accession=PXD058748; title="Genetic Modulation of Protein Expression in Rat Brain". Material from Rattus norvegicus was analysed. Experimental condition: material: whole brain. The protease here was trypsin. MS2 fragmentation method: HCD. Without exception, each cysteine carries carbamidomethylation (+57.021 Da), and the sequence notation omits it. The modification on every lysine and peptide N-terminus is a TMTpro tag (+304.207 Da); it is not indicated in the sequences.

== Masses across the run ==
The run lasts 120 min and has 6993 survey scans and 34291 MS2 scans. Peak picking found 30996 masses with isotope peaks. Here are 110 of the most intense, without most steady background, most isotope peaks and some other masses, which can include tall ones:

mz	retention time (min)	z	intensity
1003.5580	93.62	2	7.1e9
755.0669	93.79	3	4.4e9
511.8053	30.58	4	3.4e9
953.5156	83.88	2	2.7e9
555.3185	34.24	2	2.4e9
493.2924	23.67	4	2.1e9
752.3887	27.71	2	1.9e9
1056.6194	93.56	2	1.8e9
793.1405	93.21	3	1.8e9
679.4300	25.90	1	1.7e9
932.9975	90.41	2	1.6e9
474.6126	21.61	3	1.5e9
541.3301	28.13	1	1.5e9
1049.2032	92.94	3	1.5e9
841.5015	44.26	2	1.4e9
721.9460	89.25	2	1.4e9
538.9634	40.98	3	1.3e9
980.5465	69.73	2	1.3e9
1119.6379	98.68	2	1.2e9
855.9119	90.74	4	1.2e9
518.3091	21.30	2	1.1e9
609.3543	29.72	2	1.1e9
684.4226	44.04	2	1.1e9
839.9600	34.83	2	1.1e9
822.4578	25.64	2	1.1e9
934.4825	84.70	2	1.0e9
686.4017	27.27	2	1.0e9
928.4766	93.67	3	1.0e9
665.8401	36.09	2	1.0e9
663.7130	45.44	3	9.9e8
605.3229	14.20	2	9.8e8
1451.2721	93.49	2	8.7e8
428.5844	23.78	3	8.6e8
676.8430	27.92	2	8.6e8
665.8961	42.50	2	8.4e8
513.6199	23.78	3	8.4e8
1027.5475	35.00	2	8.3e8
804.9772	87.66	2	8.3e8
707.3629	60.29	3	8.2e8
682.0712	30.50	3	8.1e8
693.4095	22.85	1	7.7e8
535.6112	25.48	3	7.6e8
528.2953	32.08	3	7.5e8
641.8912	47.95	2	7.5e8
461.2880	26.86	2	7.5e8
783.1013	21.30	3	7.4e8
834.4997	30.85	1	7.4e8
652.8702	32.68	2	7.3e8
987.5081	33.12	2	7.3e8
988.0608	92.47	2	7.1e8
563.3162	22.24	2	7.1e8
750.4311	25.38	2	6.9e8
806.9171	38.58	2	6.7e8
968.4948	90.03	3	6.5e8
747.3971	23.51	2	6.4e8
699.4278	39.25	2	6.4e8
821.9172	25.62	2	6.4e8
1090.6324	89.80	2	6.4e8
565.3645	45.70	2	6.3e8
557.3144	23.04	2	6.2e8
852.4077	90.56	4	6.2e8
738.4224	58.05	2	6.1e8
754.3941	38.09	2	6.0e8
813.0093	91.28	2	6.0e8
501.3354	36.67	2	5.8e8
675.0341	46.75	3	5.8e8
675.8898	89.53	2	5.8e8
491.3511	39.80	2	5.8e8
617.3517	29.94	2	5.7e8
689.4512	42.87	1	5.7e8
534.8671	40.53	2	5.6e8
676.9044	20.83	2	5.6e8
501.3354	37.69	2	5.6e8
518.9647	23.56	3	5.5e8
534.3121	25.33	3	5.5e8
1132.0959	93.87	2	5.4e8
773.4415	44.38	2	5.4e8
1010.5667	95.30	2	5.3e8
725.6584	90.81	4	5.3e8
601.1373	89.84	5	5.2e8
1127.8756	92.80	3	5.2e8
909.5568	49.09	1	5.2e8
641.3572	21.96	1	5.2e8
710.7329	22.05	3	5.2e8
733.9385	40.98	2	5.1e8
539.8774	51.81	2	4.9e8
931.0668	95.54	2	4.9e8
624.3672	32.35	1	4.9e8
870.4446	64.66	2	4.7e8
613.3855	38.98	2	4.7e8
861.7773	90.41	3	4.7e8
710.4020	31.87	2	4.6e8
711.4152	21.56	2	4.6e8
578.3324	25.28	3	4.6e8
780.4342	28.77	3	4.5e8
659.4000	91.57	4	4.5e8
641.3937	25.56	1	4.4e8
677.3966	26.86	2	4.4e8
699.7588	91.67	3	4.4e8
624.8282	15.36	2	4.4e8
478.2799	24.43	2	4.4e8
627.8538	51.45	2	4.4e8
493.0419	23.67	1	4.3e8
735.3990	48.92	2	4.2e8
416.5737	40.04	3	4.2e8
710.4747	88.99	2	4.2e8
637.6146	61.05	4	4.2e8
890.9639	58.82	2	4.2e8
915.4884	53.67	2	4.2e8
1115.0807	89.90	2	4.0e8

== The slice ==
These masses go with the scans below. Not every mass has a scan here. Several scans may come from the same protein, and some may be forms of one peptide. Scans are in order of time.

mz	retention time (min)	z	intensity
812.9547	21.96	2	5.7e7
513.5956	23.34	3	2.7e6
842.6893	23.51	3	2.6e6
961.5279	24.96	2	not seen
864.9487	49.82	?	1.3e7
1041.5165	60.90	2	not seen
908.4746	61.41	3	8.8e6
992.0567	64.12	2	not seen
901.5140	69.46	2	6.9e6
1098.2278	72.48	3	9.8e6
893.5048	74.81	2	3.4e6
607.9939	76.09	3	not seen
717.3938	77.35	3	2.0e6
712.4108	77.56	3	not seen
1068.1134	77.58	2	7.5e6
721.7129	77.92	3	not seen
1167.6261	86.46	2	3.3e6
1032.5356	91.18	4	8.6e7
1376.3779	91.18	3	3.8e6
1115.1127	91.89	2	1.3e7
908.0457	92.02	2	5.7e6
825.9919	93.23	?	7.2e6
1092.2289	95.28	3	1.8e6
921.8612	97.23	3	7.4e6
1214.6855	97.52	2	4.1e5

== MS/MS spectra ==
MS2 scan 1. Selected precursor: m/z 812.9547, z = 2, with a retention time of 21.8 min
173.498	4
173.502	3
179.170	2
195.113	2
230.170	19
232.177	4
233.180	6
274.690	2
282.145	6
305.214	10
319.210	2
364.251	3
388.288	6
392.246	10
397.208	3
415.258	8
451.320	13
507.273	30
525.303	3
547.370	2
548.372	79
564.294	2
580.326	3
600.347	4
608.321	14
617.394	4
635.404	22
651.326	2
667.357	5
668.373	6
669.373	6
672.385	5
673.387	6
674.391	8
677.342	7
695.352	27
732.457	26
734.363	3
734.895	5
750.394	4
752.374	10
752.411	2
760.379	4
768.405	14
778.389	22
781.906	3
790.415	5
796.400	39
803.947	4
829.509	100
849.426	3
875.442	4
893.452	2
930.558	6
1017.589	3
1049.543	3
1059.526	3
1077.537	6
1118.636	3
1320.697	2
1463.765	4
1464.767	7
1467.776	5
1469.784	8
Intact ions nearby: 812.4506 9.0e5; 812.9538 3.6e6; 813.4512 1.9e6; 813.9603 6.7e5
Candidate sequences:
* SDTSTPPSPK - 0.99
Peaks accounted for: 195.113 = internal PP; 282.145 = internal PPS; 305.214 = intact tag; 364.251 = a1; 392.246 = b1; 415.258 = y5^2; 451.320 = y1; 507.273 = b2; 548.372 = y2; 580.326 = a3; 608.321 = b3; 617.394 = y3-18; 635.404 = y3; 667.357 = a4; 677.342 = b4-18; 695.352 = b4; 732.457 = y4; 768.405 = a5; 778.389 = b5-18; 796.400 = b5; 803.947 = precursor-18^2; 829.509 = y5; 875.442 = b6-18; 893.452 = b6; 930.558 = y6; 1017.589 = y7; 1049.543 = a8; 1059.526 = b8-18; 1077.537 = b8; 1118.636 = y8

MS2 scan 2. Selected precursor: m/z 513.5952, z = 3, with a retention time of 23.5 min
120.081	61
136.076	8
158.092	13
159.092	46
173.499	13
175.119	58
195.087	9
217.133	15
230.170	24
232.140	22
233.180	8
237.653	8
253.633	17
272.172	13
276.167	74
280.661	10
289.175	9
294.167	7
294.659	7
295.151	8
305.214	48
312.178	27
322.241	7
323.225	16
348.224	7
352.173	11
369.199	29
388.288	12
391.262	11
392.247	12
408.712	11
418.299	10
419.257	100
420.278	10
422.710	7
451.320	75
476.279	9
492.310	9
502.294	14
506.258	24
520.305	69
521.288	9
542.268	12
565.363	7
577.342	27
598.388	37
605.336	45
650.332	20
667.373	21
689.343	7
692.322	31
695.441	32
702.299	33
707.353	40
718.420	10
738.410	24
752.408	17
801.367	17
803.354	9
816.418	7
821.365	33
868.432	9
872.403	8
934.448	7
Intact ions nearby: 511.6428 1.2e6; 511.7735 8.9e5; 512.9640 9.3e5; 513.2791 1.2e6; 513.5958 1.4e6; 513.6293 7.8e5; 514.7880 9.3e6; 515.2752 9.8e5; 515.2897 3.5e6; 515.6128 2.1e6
Candidate sequences:
* NWLEGEHHGR - 0.99
Peaks accounted for: 158.092 = y1-17; 159.092 = immonium W; 175.119 = y1; 232.140 = y2; 253.633 = y4^2; 305.214 = intact tag; 352.173 = y3-17; 369.199 = y3; 391.262 = a1; 419.257 = b1; 506.258 = y4; 577.342 = a2; 605.336 = b2; 692.322 = y6; 718.420 = b3; 803.354 = y7-18; 821.365 = y7; 934.448 = y8

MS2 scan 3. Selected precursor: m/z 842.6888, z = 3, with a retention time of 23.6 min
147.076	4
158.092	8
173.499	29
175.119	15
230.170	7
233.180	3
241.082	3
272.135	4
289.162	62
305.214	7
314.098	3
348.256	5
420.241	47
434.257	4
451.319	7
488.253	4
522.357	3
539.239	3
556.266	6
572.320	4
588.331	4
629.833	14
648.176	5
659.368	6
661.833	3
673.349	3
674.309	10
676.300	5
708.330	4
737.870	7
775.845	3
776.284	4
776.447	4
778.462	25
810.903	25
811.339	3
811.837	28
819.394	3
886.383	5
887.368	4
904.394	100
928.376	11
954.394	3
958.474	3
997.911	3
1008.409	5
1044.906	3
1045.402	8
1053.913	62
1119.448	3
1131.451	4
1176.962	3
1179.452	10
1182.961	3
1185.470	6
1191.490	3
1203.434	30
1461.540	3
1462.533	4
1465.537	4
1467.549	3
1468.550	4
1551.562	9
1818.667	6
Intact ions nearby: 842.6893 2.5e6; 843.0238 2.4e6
Candidate sequences:
* DPAACRPCDCDPMGSQDGGR - 0.99
Peaks accounted for: 158.092 = y1-17; 175.119 = y1; 272.135 = y3-17; 289.162 = y3; 305.214 = intact tag; 420.241 = b1; 488.253 = b6^2; 556.266 = internal PAACR; 588.331 = b3; 648.176 = internal PCDCD; 659.368 = b4; 674.309 = b9^2; 676.300 = y7; 776.284 = y14^2; 811.837 = b11^2; 819.394 = b5; 886.383 = y9-18; 887.368 = y9-17; 904.394 = y9; 954.394 = b14^2; 958.474 = b6-17; 997.911 = b15^2; 1044.906 = y19-18^2; 1045.402 = y19-17^2; 1053.913 = y19^2; 1119.448 = b17^2; 1179.452 = y11; 1551.562 = y14

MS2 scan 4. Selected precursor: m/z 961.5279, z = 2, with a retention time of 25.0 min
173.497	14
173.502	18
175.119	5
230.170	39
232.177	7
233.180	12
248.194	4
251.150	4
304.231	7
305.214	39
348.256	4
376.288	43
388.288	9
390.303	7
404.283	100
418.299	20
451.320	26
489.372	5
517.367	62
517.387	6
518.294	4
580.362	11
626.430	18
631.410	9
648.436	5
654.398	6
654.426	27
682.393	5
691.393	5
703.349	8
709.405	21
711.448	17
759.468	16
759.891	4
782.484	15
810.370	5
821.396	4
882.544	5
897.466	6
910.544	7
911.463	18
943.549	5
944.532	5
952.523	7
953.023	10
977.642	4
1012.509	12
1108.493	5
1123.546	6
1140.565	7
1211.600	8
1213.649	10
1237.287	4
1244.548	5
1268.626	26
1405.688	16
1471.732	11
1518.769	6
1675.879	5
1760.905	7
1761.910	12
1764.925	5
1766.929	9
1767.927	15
Candidate sequences:
* VLHGAQTSDEEK - 0.99
Peaks accounted for: 251.150 = internal LH; 305.214 = intact tag; 376.288 = a1; 404.283 = b1; 451.320 = y1; 489.372 = a2; 517.367 = b2; 580.362 = y2; 626.430 = a3; 654.426 = b3; 691.393 = y3-18; 703.349 = y10^2; 709.405 = y3; 711.448 = b4; 759.891 = y11^2; 782.484 = b5; 882.544 = a6; 910.544 = b6; 911.463 = y5; 952.523 = precursor-18^2; 953.023 = precursor-18^2+i; 1012.509 = y6; 1123.546 = y7-17; 1140.565 = y7; 1211.600 = y8; 1213.649 = b9; 1268.626 = y9; 1405.688 = y10; 1471.732 = b11; 1518.769 = y11

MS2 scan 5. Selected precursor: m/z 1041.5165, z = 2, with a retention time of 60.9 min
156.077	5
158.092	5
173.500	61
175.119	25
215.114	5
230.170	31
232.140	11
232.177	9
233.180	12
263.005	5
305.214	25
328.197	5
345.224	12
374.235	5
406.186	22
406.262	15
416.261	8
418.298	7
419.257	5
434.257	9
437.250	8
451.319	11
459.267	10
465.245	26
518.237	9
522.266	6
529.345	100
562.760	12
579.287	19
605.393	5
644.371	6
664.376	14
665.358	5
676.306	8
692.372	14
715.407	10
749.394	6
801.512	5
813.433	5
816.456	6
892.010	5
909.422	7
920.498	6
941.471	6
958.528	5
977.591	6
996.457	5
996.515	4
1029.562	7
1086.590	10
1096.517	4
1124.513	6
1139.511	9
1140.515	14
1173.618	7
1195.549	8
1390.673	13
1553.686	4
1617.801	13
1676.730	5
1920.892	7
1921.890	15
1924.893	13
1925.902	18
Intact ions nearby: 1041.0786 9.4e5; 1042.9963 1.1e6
Candidate sequences:
* CGGLGCSGAAATADLALGR - 0.90
Peaks accounted for: 158.092 = y1-17; 175.119 = y1; 215.114 = y2-17; 232.140 = y2; 305.214 = intact tag; 328.197 = y3-17; 345.224 = y3; 416.261 = y4; 437.250 = a1; 465.245 = b1; 522.266 = b2; 529.345 = y5; 579.287 = b3; 644.371 = y6; 664.376 = a4; 692.372 = b4; 715.407 = y7; 749.394 = b5; 816.456 = y8; 909.422 = b6; 958.528 = y10; 996.457 = b7; 1029.562 = y11; 1086.590 = y12; 1096.517 = a9; 1124.513 = b9; 1173.618 = y13; 1195.549 = b10; 1390.673 = y15; 1553.686 = b14; 1617.801 = y18
Another precursor seems to contribute: TMQFEPSTAVYDACR/2 at m/z 1040.49, with 406.186 = y3; 665.358 = b3; 941.471 = b5; 1139.511 = y10

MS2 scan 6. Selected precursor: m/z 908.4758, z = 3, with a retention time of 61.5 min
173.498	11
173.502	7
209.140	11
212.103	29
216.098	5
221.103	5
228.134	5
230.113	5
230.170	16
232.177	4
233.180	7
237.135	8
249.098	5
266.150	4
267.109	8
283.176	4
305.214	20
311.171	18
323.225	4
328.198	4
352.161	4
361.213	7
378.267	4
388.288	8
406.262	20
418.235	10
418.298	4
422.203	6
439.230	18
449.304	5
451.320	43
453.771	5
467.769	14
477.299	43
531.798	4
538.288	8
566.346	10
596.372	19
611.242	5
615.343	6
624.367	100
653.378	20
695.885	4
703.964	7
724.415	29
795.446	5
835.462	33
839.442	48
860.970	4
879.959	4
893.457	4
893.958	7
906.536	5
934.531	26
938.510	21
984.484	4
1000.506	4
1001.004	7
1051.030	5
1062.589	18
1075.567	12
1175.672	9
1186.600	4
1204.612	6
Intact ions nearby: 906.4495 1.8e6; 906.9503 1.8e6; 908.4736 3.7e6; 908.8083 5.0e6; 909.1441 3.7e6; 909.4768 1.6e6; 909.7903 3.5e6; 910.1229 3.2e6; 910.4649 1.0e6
Candidate sequences:
* TAFPNVQINTEEHVDASDK - 0.99
Peaks accounted for: 209.140 = internal HV-28; 212.103 = internal PN; 216.098 = internal NT; 228.134 = internal VQ; 237.135 = internal HV; 249.098 = internal EH-18; 267.109 = internal EH; 305.214 = intact tag; 311.171 = internal PNV; 352.161 = internal HVD; 378.267 = a1; 406.262 = b1; 439.230 = internal PNVQ; 449.304 = a2; 451.320 = y1; 477.299 = b2; 538.288 = y7^2; 566.346 = y2; 596.372 = a3; 624.367 = b3; 653.378 = y3; 724.415 = y4; 835.462 = b5; 839.442 = y5; 893.457 = b13^2; 893.958 = b13^2+i; 906.536 = a6; 934.531 = b6; 938.510 = y6; 1000.506 = b15^2; 1001.004 = b15^2+i; 1062.589 = b7; 1075.567 = y7; 1175.672 = b8; 1186.600 = y8-18; 1204.612 = y8

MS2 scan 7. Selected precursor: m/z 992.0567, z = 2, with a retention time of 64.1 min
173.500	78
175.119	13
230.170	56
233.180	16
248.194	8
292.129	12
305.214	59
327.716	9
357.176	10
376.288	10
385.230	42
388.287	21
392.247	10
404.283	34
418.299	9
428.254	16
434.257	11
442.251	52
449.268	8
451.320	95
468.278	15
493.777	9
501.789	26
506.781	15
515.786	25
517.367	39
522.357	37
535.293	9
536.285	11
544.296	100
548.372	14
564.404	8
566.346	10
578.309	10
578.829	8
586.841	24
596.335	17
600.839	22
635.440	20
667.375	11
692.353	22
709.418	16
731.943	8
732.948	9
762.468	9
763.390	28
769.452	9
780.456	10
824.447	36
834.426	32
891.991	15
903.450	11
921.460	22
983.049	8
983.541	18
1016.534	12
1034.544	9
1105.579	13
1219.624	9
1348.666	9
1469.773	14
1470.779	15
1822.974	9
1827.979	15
Candidate sequences:
* SGENAASLANELAK - 0.99
Peaks accounted for: 305.214 = intact tag; 357.176 = internal NEL; 392.247 = b1; 449.268 = b2; 451.320 = y1; 522.357 = y2; 578.309 = b3; 635.440 = y3; 692.353 = b4; 763.390 = b5; 834.426 = b6; 903.450 = b7-18; 921.460 = b7; 983.049 = precursor-18^2; 983.541 = precursor-17^2; 1016.534 = b8-18; 1034.544 = b8; 1105.579 = b9; 1219.624 = b10; 1348.666 = b11

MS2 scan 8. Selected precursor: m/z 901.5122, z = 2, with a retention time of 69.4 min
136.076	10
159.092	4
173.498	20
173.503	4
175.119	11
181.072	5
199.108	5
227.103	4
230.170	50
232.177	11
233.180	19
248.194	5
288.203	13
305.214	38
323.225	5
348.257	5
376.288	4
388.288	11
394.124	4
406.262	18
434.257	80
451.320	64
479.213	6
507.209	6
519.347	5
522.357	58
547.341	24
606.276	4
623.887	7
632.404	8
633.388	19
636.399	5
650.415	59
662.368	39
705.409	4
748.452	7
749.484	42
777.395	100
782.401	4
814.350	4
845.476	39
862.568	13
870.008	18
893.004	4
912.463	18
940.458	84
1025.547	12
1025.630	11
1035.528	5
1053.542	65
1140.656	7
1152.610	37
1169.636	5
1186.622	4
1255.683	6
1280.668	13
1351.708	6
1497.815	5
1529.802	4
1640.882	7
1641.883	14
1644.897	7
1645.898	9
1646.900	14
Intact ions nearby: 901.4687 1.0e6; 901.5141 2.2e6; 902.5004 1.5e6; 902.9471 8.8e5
Candidate sequences:
* EIDDYIVQAK - 0.99
Peaks accounted for: 136.076 = immonium Y; 305.214 = intact tag; 394.124 = internal DDY; 406.262 = a1; 434.257 = b1; 451.320 = y1; 507.209 = internal IDDY; 519.347 = a2; 522.357 = y2; 547.341 = b2; 632.404 = y3-18; 633.388 = y3-17; 650.415 = y3; 662.368 = b3; 749.484 = y4; 777.395 = b4; 862.568 = y5; 893.004 = precursor-17^2; 912.463 = a5; 940.458 = b5; 1025.547 = a6; 1025.630 = y6; 1035.528 = b6-18; 1053.542 = b6; 1140.656 = y7; 1152.610 = b7; 1255.683 = y8; 1280.668 = b8; 1351.708 = b9

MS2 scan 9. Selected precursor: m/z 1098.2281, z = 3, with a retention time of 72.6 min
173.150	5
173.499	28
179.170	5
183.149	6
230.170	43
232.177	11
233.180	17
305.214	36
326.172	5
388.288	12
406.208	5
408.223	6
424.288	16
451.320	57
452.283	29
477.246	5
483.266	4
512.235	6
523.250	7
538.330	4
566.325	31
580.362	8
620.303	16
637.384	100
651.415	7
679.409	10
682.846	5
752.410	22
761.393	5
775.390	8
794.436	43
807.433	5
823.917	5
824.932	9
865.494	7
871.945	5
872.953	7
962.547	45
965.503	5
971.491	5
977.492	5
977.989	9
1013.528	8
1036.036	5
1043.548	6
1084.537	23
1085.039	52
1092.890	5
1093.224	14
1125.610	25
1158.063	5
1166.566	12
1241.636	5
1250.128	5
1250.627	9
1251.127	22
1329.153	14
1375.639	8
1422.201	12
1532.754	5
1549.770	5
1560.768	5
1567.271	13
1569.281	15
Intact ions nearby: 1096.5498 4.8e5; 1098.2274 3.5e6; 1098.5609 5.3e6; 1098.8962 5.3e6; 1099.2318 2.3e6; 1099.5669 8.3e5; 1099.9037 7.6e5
Candidate sequences:
* FNIDGNNERPSPPPNVDYPLDGEK - 0.99
Peaks accounted for: 305.214 = intact tag; 326.172 = internal PLD; 406.208 = internal PPPN; 408.223 = internal PPNV; 424.288 = a1; 451.320 = y1; 452.283 = b1; 512.235 = internal PLDGE; 523.250 = internal PPNVD; 538.330 = a2; 566.325 = b2; 580.362 = y2; 620.303 = internal PPPNVD; 637.384 = y3; 651.415 = a3; 679.409 = b3; 682.846 = b9^2; 752.410 = y4; 794.436 = b4; 865.494 = y5; 871.945 = b13^2; 872.953 = y13^2; 962.547 = y6; 965.503 = b6; 977.492 = b15^2; 977.989 = b15^2+i; 1084.537 = b17^2; 1085.039 = b17^2+i; 1125.610 = y7; 1250.128 = y20^2; 1250.627 = y20^2+i; 1251.127 = y20^2+2i

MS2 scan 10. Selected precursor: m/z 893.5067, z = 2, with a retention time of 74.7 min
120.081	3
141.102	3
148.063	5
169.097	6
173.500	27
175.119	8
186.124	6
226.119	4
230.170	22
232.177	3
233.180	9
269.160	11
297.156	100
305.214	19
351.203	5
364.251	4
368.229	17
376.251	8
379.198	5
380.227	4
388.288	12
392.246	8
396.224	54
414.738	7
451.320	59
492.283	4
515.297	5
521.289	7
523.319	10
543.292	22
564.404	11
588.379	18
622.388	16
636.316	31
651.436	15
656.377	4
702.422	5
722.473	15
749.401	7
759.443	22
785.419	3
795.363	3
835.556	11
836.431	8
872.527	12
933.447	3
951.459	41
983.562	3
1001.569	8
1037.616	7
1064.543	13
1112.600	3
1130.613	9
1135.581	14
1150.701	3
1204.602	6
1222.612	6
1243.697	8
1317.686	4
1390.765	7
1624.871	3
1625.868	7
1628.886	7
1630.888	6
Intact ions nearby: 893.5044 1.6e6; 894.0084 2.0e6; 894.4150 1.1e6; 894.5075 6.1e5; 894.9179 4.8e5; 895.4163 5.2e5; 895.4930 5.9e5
Candidate sequences:
* SEDLSDIASLK - 0.99
Peaks accounted for: 305.214 = intact tag; 364.251 = a1; 392.246 = b1; 451.320 = y1; 521.289 = b2; 564.404 = y2; 636.316 = b3; 651.436 = y3; 722.473 = y4; 749.401 = b4; 835.556 = y5; 836.431 = b5; 933.447 = b6-18; 951.459 = b6; 1037.616 = y7; 1064.543 = b7; 1135.581 = b8; 1150.701 = y8; 1204.602 = b9-18; 1222.612 = b9; 1317.686 = b10-18

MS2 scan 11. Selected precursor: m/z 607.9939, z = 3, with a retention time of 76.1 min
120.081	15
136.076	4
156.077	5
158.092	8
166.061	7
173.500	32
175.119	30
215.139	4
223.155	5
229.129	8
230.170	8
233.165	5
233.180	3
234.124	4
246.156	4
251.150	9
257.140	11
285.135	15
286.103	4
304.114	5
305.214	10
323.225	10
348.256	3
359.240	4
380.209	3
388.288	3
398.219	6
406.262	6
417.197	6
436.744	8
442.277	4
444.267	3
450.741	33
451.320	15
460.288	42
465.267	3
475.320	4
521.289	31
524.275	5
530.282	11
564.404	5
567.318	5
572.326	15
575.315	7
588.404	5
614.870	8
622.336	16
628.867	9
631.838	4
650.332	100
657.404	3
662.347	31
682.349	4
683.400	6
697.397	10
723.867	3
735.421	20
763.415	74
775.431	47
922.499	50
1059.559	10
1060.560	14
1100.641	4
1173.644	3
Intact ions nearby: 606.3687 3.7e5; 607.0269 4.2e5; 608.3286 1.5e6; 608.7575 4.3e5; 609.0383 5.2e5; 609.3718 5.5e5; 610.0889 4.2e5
Candidate sequences:
* TDEIHFLSDTLAR - 0.99
Peaks accounted for: 120.081 = immonium F; 158.092 = y1-17; 175.119 = y1; 215.139 = internal TL; 223.155 = internal IH-28; 229.129 = y2-17; 246.156 = y2; 251.150 = internal IH; 257.140 = internal HF-28; 285.135 = internal HF; 286.103 = internal SDT-18; 304.114 = internal SDT; 305.214 = intact tag; 359.240 = y3; 398.219 = internal IHF; 406.262 = b1; 417.197 = internal LSDT; 442.277 = y4-18; 450.741 = b5^2; 460.288 = y4; 521.289 = b2; 524.275 = b6^2; 530.282 = y9^2; 575.315 = y5; 622.336 = a3; 650.332 = b3; 662.347 = y6; 735.421 = a4; 763.415 = b4; 775.431 = y7; 922.499 = y8; 1059.559 = y9

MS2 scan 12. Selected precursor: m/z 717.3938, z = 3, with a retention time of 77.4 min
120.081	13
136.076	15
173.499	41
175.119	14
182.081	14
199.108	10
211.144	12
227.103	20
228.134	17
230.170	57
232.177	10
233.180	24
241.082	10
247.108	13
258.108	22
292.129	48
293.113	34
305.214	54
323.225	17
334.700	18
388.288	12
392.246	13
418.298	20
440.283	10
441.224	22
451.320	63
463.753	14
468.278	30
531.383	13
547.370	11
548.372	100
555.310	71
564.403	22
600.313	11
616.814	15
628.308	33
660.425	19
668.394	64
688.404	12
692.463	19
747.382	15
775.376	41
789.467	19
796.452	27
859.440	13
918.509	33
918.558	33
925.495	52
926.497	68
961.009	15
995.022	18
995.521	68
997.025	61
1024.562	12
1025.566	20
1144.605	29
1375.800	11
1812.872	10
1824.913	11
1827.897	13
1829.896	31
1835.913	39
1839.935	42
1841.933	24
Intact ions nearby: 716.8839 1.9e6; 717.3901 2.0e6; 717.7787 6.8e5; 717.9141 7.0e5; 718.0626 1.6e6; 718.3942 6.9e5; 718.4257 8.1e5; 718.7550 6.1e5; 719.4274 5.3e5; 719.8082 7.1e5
Candidate sequences:
* YCFPFGRPEGALK - 0.99
Peaks accounted for: 120.081 = immonium F; 136.076 = immonium Y; 258.108 = internal EGA; 305.214 = intact tag; 440.283 = a1; 451.320 = y1; 468.278 = b1; 564.403 = y2; 600.313 = a2; 616.814 = b7^2; 628.308 = b2; 688.404 = y10^2; 692.463 = y4; 747.382 = a3; 775.376 = b3; 918.558 = y6; 1375.800 = y10
Another precursor seems to contribute: LLEEEPEPLLHPK/3 at m/z 718.09, with 531.383 = b2; 548.372 = y2; 660.425 = b3; 789.467 = b4; 918.509 = b5; 1144.605 = b7

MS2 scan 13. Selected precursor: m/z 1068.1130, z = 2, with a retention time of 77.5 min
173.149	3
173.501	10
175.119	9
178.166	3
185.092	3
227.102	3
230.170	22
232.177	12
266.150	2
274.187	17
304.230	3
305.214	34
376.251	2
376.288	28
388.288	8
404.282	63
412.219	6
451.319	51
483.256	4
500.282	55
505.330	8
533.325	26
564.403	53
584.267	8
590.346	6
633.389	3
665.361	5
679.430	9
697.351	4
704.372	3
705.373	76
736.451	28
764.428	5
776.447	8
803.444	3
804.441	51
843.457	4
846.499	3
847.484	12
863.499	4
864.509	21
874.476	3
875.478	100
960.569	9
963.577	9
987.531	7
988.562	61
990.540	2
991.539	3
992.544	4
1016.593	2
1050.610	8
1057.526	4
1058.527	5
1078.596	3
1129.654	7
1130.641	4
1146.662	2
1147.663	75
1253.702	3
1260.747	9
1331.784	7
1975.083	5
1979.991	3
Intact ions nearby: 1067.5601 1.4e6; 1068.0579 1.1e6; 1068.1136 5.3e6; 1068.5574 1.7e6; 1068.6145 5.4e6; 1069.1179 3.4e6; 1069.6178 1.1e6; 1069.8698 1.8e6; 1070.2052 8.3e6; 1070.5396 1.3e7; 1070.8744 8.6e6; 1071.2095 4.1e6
Candidate sequences:
* VEGDVALPSVQGDLK - 0.99
Peaks accounted for: 185.092 = internal PS; 305.214 = intact tag; 376.288 = a1; 404.282 = b1; 412.219 = internal PSVQ; 451.319 = y1; 505.330 = a2; 533.325 = b2; 564.403 = y2; 584.267 = internal PSVQGD; 590.346 = b3; 679.430 = y3; 705.373 = b4; 736.451 = y4; 776.447 = a5; 804.441 = b5; 846.499 = y5-18; 847.484 = y5-17; 864.509 = y5; 875.478 = b6; 960.569 = a7; 963.577 = y6; 988.562 = b7; 1050.610 = y7; 1129.654 = y8-18; 1130.641 = y8-17; 1147.663 = y8; 1253.702 = b10-18; 1260.747 = y9; 1331.784 = y10
Another precursor seems to contribute: VTCVVVDISQNDPEVR/2 at m/z 1067.56, with 175.119 = y1; 274.187 = y2; 500.282 = y4; 665.361 = b3; 764.428 = b4; 863.499 = b5; 1057.526 = y9

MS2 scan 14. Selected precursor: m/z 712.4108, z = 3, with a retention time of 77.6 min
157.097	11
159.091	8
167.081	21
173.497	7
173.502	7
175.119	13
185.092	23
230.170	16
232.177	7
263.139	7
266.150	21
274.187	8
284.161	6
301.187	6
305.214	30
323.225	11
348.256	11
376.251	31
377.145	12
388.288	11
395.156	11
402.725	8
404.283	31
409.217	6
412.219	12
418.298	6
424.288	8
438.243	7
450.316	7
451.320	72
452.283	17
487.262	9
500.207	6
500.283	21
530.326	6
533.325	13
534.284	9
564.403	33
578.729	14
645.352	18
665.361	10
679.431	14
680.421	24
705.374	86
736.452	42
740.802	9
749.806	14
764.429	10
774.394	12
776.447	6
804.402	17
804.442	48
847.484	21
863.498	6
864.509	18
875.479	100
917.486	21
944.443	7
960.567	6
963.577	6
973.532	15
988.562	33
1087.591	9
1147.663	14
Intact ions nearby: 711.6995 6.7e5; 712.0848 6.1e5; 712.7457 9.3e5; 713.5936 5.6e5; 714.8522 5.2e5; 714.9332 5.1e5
The same neutral mass as scan 13, at another charge and at about the same time. The peaks in common include that scan's b7, y1, y2, y3, y4, y5, y6 and y8.
Candidate sequences:
* VEGDVALPSVQGDLK - 0.99
Peaks accounted for: 157.097 = internal PS-28; 167.081 = internal PS-18; 185.092 = internal PS; 266.150 = internal PSV-18; 284.161 = internal PSV; 305.214 = intact tag; 404.283 = b1; 412.219 = internal PSVQ; 451.320 = y1; 533.325 = b2; 564.403 = y2; 679.431 = y3; 705.374 = b4; 736.452 = y4; 776.447 = a5; 804.442 = b5; 847.484 = y5-17; 864.509 = y5; 875.479 = b6; 960.567 = a7; 963.577 = y6; 988.562 = b7; 1147.663 = y8

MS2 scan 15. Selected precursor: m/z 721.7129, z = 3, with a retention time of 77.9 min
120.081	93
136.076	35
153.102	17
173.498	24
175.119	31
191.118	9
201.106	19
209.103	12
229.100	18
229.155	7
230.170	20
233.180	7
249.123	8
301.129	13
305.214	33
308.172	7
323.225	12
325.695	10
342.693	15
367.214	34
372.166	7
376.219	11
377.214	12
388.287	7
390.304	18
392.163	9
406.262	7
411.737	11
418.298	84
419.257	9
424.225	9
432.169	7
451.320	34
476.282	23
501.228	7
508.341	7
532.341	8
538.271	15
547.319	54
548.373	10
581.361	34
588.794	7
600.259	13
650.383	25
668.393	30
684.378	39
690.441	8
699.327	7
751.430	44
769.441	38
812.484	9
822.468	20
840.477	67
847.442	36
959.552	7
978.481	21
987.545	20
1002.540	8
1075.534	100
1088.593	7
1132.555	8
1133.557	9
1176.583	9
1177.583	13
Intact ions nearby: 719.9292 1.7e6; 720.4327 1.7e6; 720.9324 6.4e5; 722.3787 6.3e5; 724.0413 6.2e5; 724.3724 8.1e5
Candidate sequences:
* IYSTAFTPMYHAVTTR - 0.99
Peaks accounted for: 120.081 = immonium F; 136.076 = immonium Y; 175.119 = y1; 201.106 = internal PM-28; 209.103 = internal HA; 229.100 = internal PM; 249.123 = internal FT; 301.129 = internal YH; 305.214 = intact tag; 308.172 = internal HAV; 342.693 = y6^2; 372.166 = internal YHA; 377.214 = y3; 390.304 = a1; 392.163 = internal PMY; 418.298 = b1; 424.225 = y7^2; 432.169 = internal MYH; 476.282 = y4; 538.271 = y9^2; 547.319 = y5; 581.361 = b2; 588.794 = y10^2; 600.259 = internal PMYHA; 650.383 = b3-18; 668.393 = b3; 684.378 = y6; 699.327 = internal PMYHAV; 751.430 = b4-18; 769.441 = b4; 812.484 = a5; 822.468 = b5-18; 840.477 = b5; 847.442 = y7; 959.552 = a6; 978.481 = y8; 987.545 = b6; 1075.534 = y9; 1088.593 = b7; 1176.583 = y10; 1177.583 = y10+i

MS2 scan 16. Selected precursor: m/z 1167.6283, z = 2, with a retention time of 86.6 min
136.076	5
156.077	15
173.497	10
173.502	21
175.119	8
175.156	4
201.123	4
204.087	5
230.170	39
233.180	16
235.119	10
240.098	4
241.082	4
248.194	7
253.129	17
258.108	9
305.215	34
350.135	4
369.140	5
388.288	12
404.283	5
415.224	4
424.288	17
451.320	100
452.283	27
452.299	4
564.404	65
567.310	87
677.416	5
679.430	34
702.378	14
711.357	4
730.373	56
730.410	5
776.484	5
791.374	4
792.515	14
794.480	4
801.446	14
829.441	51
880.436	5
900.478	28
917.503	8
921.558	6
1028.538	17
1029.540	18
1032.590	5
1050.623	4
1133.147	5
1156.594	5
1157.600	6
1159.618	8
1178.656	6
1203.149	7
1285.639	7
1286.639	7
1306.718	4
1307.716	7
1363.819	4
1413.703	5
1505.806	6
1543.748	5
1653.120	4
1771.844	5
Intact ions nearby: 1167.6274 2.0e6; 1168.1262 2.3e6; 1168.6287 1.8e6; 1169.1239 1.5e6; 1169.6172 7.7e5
Candidate sequences:
* FDYVAQQEQELDIK - 0.99
Peaks accounted for: 136.076 = immonium Y; 240.098 = internal QE-18; 258.108 = internal QE; 305.215 = intact tag; 424.288 = a1; 451.320 = y1; 452.283 = b1; 564.404 = y2; 567.310 = b2; 679.430 = y3; 702.378 = a3; 730.373 = b3; 792.515 = y4; 801.446 = a4; 829.441 = b4; 900.478 = b5; 921.558 = y5; 1028.538 = b6; 1029.540 = b6+i; 1032.590 = y6-17; 1156.594 = b7; 1157.600 = b7+i; 1178.656 = y7; 1285.639 = b8; 1286.639 = b8+i; 1306.718 = y8; 1413.703 = b9; 1505.806 = y10

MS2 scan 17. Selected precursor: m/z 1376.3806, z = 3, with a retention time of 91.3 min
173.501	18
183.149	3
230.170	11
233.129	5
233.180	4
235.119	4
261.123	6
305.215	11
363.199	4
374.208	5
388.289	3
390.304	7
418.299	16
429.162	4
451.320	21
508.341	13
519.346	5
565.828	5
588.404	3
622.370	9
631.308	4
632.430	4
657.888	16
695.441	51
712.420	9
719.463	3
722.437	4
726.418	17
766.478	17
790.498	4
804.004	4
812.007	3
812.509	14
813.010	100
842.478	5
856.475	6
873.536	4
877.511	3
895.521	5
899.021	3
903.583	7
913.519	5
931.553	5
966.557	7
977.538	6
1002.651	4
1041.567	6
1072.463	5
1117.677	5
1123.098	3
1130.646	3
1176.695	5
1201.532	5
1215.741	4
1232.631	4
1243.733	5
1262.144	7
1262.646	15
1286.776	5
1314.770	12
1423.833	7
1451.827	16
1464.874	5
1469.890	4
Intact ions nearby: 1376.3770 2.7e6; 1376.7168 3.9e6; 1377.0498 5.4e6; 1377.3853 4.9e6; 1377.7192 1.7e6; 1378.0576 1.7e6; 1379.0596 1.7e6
Candidate sequences:
* RIEVEQALAHPYLEQYYDPSDEPIAEAPFK - 0.98
Peaks accounted for: 305.215 = intact tag; 374.208 = internal PYL; 429.162 = internal PSDE; 451.320 = y1; 565.828 = b7^2; 622.370 = b8^2; 631.308 = internal PYLEQ; 657.888 = b9^2; 695.441 = y3; 726.418 = b10^2; 766.478 = y4; 856.475 = b12^2; 877.511 = y5-18; 895.521 = y5; 931.553 = b5; 966.557 = y6; 977.538 = b14^2; 1041.567 = b15^2; 1123.098 = b16^2; 1130.646 = b7; 1176.695 = y8; 1215.741 = a8; 1243.733 = b8; 1262.144 = b18^2; 1262.646 = b18^2+i; 1286.776 = a9; 1314.770 = b9; 1423.833 = a10; 1451.827 = b10

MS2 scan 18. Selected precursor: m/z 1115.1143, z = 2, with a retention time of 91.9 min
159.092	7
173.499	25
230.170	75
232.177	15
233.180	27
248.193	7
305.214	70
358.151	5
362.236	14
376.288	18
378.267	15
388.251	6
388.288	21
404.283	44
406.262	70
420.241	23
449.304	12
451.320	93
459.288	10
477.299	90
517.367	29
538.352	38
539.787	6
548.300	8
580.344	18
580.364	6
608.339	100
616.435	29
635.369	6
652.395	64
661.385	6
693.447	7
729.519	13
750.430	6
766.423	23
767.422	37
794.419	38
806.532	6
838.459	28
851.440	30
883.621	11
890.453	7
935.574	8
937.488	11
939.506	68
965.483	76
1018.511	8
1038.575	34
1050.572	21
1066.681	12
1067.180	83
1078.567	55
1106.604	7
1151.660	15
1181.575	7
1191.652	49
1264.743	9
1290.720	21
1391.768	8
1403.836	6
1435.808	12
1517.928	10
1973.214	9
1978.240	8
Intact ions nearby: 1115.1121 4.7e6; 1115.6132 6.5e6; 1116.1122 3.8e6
Candidate sequences:
* TAMWGNLLVTADNSK - 0.99
Peaks accounted for: 159.092 = immonium W; 305.214 = intact tag; 358.151 = internal WGN; 378.267 = a1; 406.262 = b1; 449.304 = a2; 451.320 = y1; 459.288 = b2-18; 477.299 = b2; 538.352 = y2; 580.344 = a3; 608.339 = b3; 635.369 = y3-17; 652.395 = y3; 766.423 = a4; 767.422 = y4; 794.419 = b4; 838.459 = y5; 851.440 = b5; 937.488 = a6; 939.506 = y6; 965.483 = b6; 1038.575 = y7; 1050.572 = a7; 1078.567 = b7; 1106.604 = precursor-17^2; 1151.660 = y8; 1191.652 = b8; 1264.743 = y9; 1290.720 = b9; 1391.768 = b10; 1435.808 = y11

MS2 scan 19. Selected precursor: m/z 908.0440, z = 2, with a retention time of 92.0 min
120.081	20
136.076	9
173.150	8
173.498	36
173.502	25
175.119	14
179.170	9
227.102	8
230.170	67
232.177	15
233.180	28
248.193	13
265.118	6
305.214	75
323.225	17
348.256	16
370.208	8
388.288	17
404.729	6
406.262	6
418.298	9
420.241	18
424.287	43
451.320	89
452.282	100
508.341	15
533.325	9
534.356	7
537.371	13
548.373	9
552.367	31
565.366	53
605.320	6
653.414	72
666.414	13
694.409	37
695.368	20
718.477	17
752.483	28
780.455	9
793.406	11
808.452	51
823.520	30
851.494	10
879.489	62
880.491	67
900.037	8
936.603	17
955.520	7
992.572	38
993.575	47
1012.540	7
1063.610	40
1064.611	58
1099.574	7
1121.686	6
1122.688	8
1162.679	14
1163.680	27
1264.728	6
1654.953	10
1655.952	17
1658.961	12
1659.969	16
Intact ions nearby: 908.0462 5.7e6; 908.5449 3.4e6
Candidate sequences:
* FLENALAVTTK - 0.99
Peaks accounted for: 120.081 = immonium F; 305.214 = intact tag; 370.208 = internal NALA; 424.287 = a1; 451.320 = y1; 452.282 = b1; 534.356 = y2-18; 537.371 = a2; 552.367 = y2; 565.366 = b2; 653.414 = y3; 666.414 = a3; 694.409 = b3; 752.483 = y4; 780.455 = a4; 808.452 = b4; 823.520 = y5; 851.494 = a5; 879.489 = b5; 880.491 = b5+i; 936.603 = y6; 992.572 = b6; 993.575 = b6+i; 1063.610 = b7; 1121.686 = y8; 1162.679 = b8
Another precursor seems to contribute: DFQLFGSPLGK/2 at m/z 909.03, with 508.341 = y2; 695.368 = b3; 718.477 = y4; 955.520 = b5; 1012.540 = b6; 1099.574 = b7; 1122.688 = y8

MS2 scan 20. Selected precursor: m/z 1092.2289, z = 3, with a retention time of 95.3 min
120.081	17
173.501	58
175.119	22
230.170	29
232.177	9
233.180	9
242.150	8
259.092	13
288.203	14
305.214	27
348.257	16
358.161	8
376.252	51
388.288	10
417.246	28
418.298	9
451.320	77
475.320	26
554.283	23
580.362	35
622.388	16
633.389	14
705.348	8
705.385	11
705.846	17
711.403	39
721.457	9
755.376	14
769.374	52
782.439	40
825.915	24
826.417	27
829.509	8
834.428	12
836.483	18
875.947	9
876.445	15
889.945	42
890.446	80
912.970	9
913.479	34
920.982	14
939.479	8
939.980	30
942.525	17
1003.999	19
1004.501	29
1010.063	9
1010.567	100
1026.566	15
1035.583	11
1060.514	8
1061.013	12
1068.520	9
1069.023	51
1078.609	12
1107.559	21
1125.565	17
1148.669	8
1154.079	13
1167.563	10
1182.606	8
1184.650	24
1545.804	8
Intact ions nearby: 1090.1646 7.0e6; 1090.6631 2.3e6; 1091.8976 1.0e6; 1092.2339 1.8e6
Candidate sequences:
* REDSLSDSSQQLQVEELLMAMEK - 0.99
Peaks accounted for: 305.214 = intact tag; 358.161 = internal VEE; 451.320 = y1; 554.283 = b7^2; 580.362 = y2; 705.348 = b10^2; 705.385 = b3; 711.403 = y3; 769.374 = b11^2; 782.439 = y4; 825.915 = b12^2; 826.417 = b12^2+i; 889.945 = b13^2; 890.446 = b13^2+i; 913.479 = y5; 939.479 = b14^2; 1003.999 = b15^2; 1004.501 = b15^2+i; 1026.566 = y6; 1068.520 = b16^2; 1107.559 = b7

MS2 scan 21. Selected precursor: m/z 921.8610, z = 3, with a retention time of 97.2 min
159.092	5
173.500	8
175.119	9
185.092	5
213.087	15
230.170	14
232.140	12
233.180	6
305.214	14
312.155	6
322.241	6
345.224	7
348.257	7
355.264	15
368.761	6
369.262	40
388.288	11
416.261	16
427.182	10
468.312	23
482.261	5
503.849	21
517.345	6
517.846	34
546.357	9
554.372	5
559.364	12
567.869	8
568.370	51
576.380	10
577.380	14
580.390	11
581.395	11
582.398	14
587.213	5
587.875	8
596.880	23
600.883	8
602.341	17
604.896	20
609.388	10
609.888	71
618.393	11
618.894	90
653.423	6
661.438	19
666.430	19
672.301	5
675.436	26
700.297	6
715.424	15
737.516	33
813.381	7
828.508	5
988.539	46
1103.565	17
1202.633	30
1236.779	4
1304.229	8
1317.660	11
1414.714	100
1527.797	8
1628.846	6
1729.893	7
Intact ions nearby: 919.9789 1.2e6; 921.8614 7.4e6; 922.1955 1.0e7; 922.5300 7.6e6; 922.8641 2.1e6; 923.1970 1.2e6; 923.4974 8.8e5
Candidate sequences:
* KPTVTTIPDVDCLLWAIGR - 0.99
Peaks accounted for: 159.092 = immonium W; 175.119 = y1; 185.092 = internal PD-28; 213.087 = internal PD; 232.140 = y2; 305.214 = intact tag; 312.155 = internal PDV; 345.224 = y3; 369.262 = b1^2; 416.261 = y4; 427.182 = internal PDVD; 468.312 = b3^2; 517.846 = b4^2; 559.364 = b5-18^2; 568.370 = b5^2; 587.213 = internal PDVDC; 602.341 = y5; 609.888 = b6-18^2; 618.894 = b6^2; 666.430 = b7-18^2; 675.436 = b7^2; 700.297 = internal PDVDCL; 715.424 = y6; 737.516 = b1; 828.508 = y7; 988.539 = y8; 1103.565 = y9; 1202.633 = y10; 1236.779 = b6; 1317.660 = y11; 1414.714 = y12; 1527.797 = y13; 1628.846 = y14; 1729.893 = y15

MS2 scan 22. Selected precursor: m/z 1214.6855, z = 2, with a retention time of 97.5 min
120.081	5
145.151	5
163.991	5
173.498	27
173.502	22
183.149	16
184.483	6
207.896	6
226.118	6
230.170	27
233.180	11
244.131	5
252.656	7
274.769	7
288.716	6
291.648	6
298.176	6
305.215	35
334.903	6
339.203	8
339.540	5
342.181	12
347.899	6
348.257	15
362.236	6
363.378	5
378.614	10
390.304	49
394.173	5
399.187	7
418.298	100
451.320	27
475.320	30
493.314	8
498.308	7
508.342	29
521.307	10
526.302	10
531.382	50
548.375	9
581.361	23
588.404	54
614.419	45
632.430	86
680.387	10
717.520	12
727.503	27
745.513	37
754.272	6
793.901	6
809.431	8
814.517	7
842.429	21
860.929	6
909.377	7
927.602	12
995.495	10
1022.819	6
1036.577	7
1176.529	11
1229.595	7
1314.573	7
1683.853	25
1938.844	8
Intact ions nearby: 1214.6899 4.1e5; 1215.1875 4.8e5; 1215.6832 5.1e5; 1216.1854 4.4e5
Candidate sequences:
* IITIPPFLAYGEEGDGK - 0.99
Peaks accounted for: 120.081 = immonium F; 305.215 = intact tag; 342.181 = internal PPF; 390.304 = a1; 418.298 = b1; 451.320 = y1; 508.342 = y2; 526.302 = internal PPFLA; 531.382 = b2; 614.419 = b3-18; 632.430 = b3; 680.387 = y4; 717.520 = a4; 727.503 = b4-18; 745.513 = b4; 793.901 = y12^2; 809.431 = y5; 842.429 = y13^2; 995.495 = y7; 1229.595 = y9; 1683.853 = y13

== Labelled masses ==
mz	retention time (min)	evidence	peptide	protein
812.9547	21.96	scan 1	SDTSTPPSPK	Canx
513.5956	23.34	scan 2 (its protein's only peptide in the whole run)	NWLEGEHHGR	Sorbs3 (rests on one peptide)
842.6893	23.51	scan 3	DPAACRPCDCDPMGSQDGGR	Lamb2
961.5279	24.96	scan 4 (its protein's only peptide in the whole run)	VLHGAQTSDEEK	Slirp (rests on one peptide)
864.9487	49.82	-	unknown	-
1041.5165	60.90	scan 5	CGGLGCSGAAATADLALGR	Lamb2
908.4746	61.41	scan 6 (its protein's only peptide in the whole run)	TAFPNVQINTEEHVDASDK	Bpnt2 (rests on one peptide)
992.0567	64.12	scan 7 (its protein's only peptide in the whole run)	SGENAASLANELAK	Adgrl2 (rests on one peptide)
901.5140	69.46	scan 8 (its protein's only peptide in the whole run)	EIDDYIVQAK	Reep3 (rests on one peptide)
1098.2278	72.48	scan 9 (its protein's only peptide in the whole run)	FNIDGNNERPSPPPNVDYPLDGEK	Actr10 (rests on one peptide)
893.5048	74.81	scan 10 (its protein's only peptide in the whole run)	SEDLSDIASLK	Gdap2 (rests on one peptide)
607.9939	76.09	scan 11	TDEIHFLSDTLAR	Akap9
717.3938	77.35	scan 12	YCFPFGRPEGALK	Cadps
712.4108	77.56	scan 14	VEGDVALPSVQGDLK	Ahnak2
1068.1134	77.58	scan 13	VEGDVALPSVQGDLK	Ahnak2
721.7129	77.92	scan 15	IYSTAFTPMYHAVTTR	Gsr
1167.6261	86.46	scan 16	FDYVAQQEQELDIK	a variant or close relative of Nck2
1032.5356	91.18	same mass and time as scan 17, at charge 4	RIEVEQALAHPYLEQYYDPSDEPIAEAPFK	Mapk1
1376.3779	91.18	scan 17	RIEVEQALAHPYLEQYYDPSDEPIAEAPFK	Mapk1
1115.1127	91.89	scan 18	TAMWGNLLVTADNSK	Slc4a10 (or a close relative)
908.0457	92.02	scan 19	FLENALAVTTK	Cluh
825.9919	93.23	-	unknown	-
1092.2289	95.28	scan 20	REDSLSDSSQQLQVEELLMAMEK	Erc1
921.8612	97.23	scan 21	KPTVTTIPDVDCLLWAIGR	Gsr
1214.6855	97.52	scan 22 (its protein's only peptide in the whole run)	IITIPPFLAYGEEGDGK	Fkbp9 (rests on one peptide)

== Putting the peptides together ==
- Scans 3 and 5: 2 peptides of Laminin subunit beta-2 (Lamb2, P15800). These scans cover residues 406-425 and 1440-1458 of its 1801 residues.
- Scans 15 and 21: 2 peptides of Glutathione reductase (Gsr, P70619). These scans cover residues 219-237 and 344-359 of its 424 residues.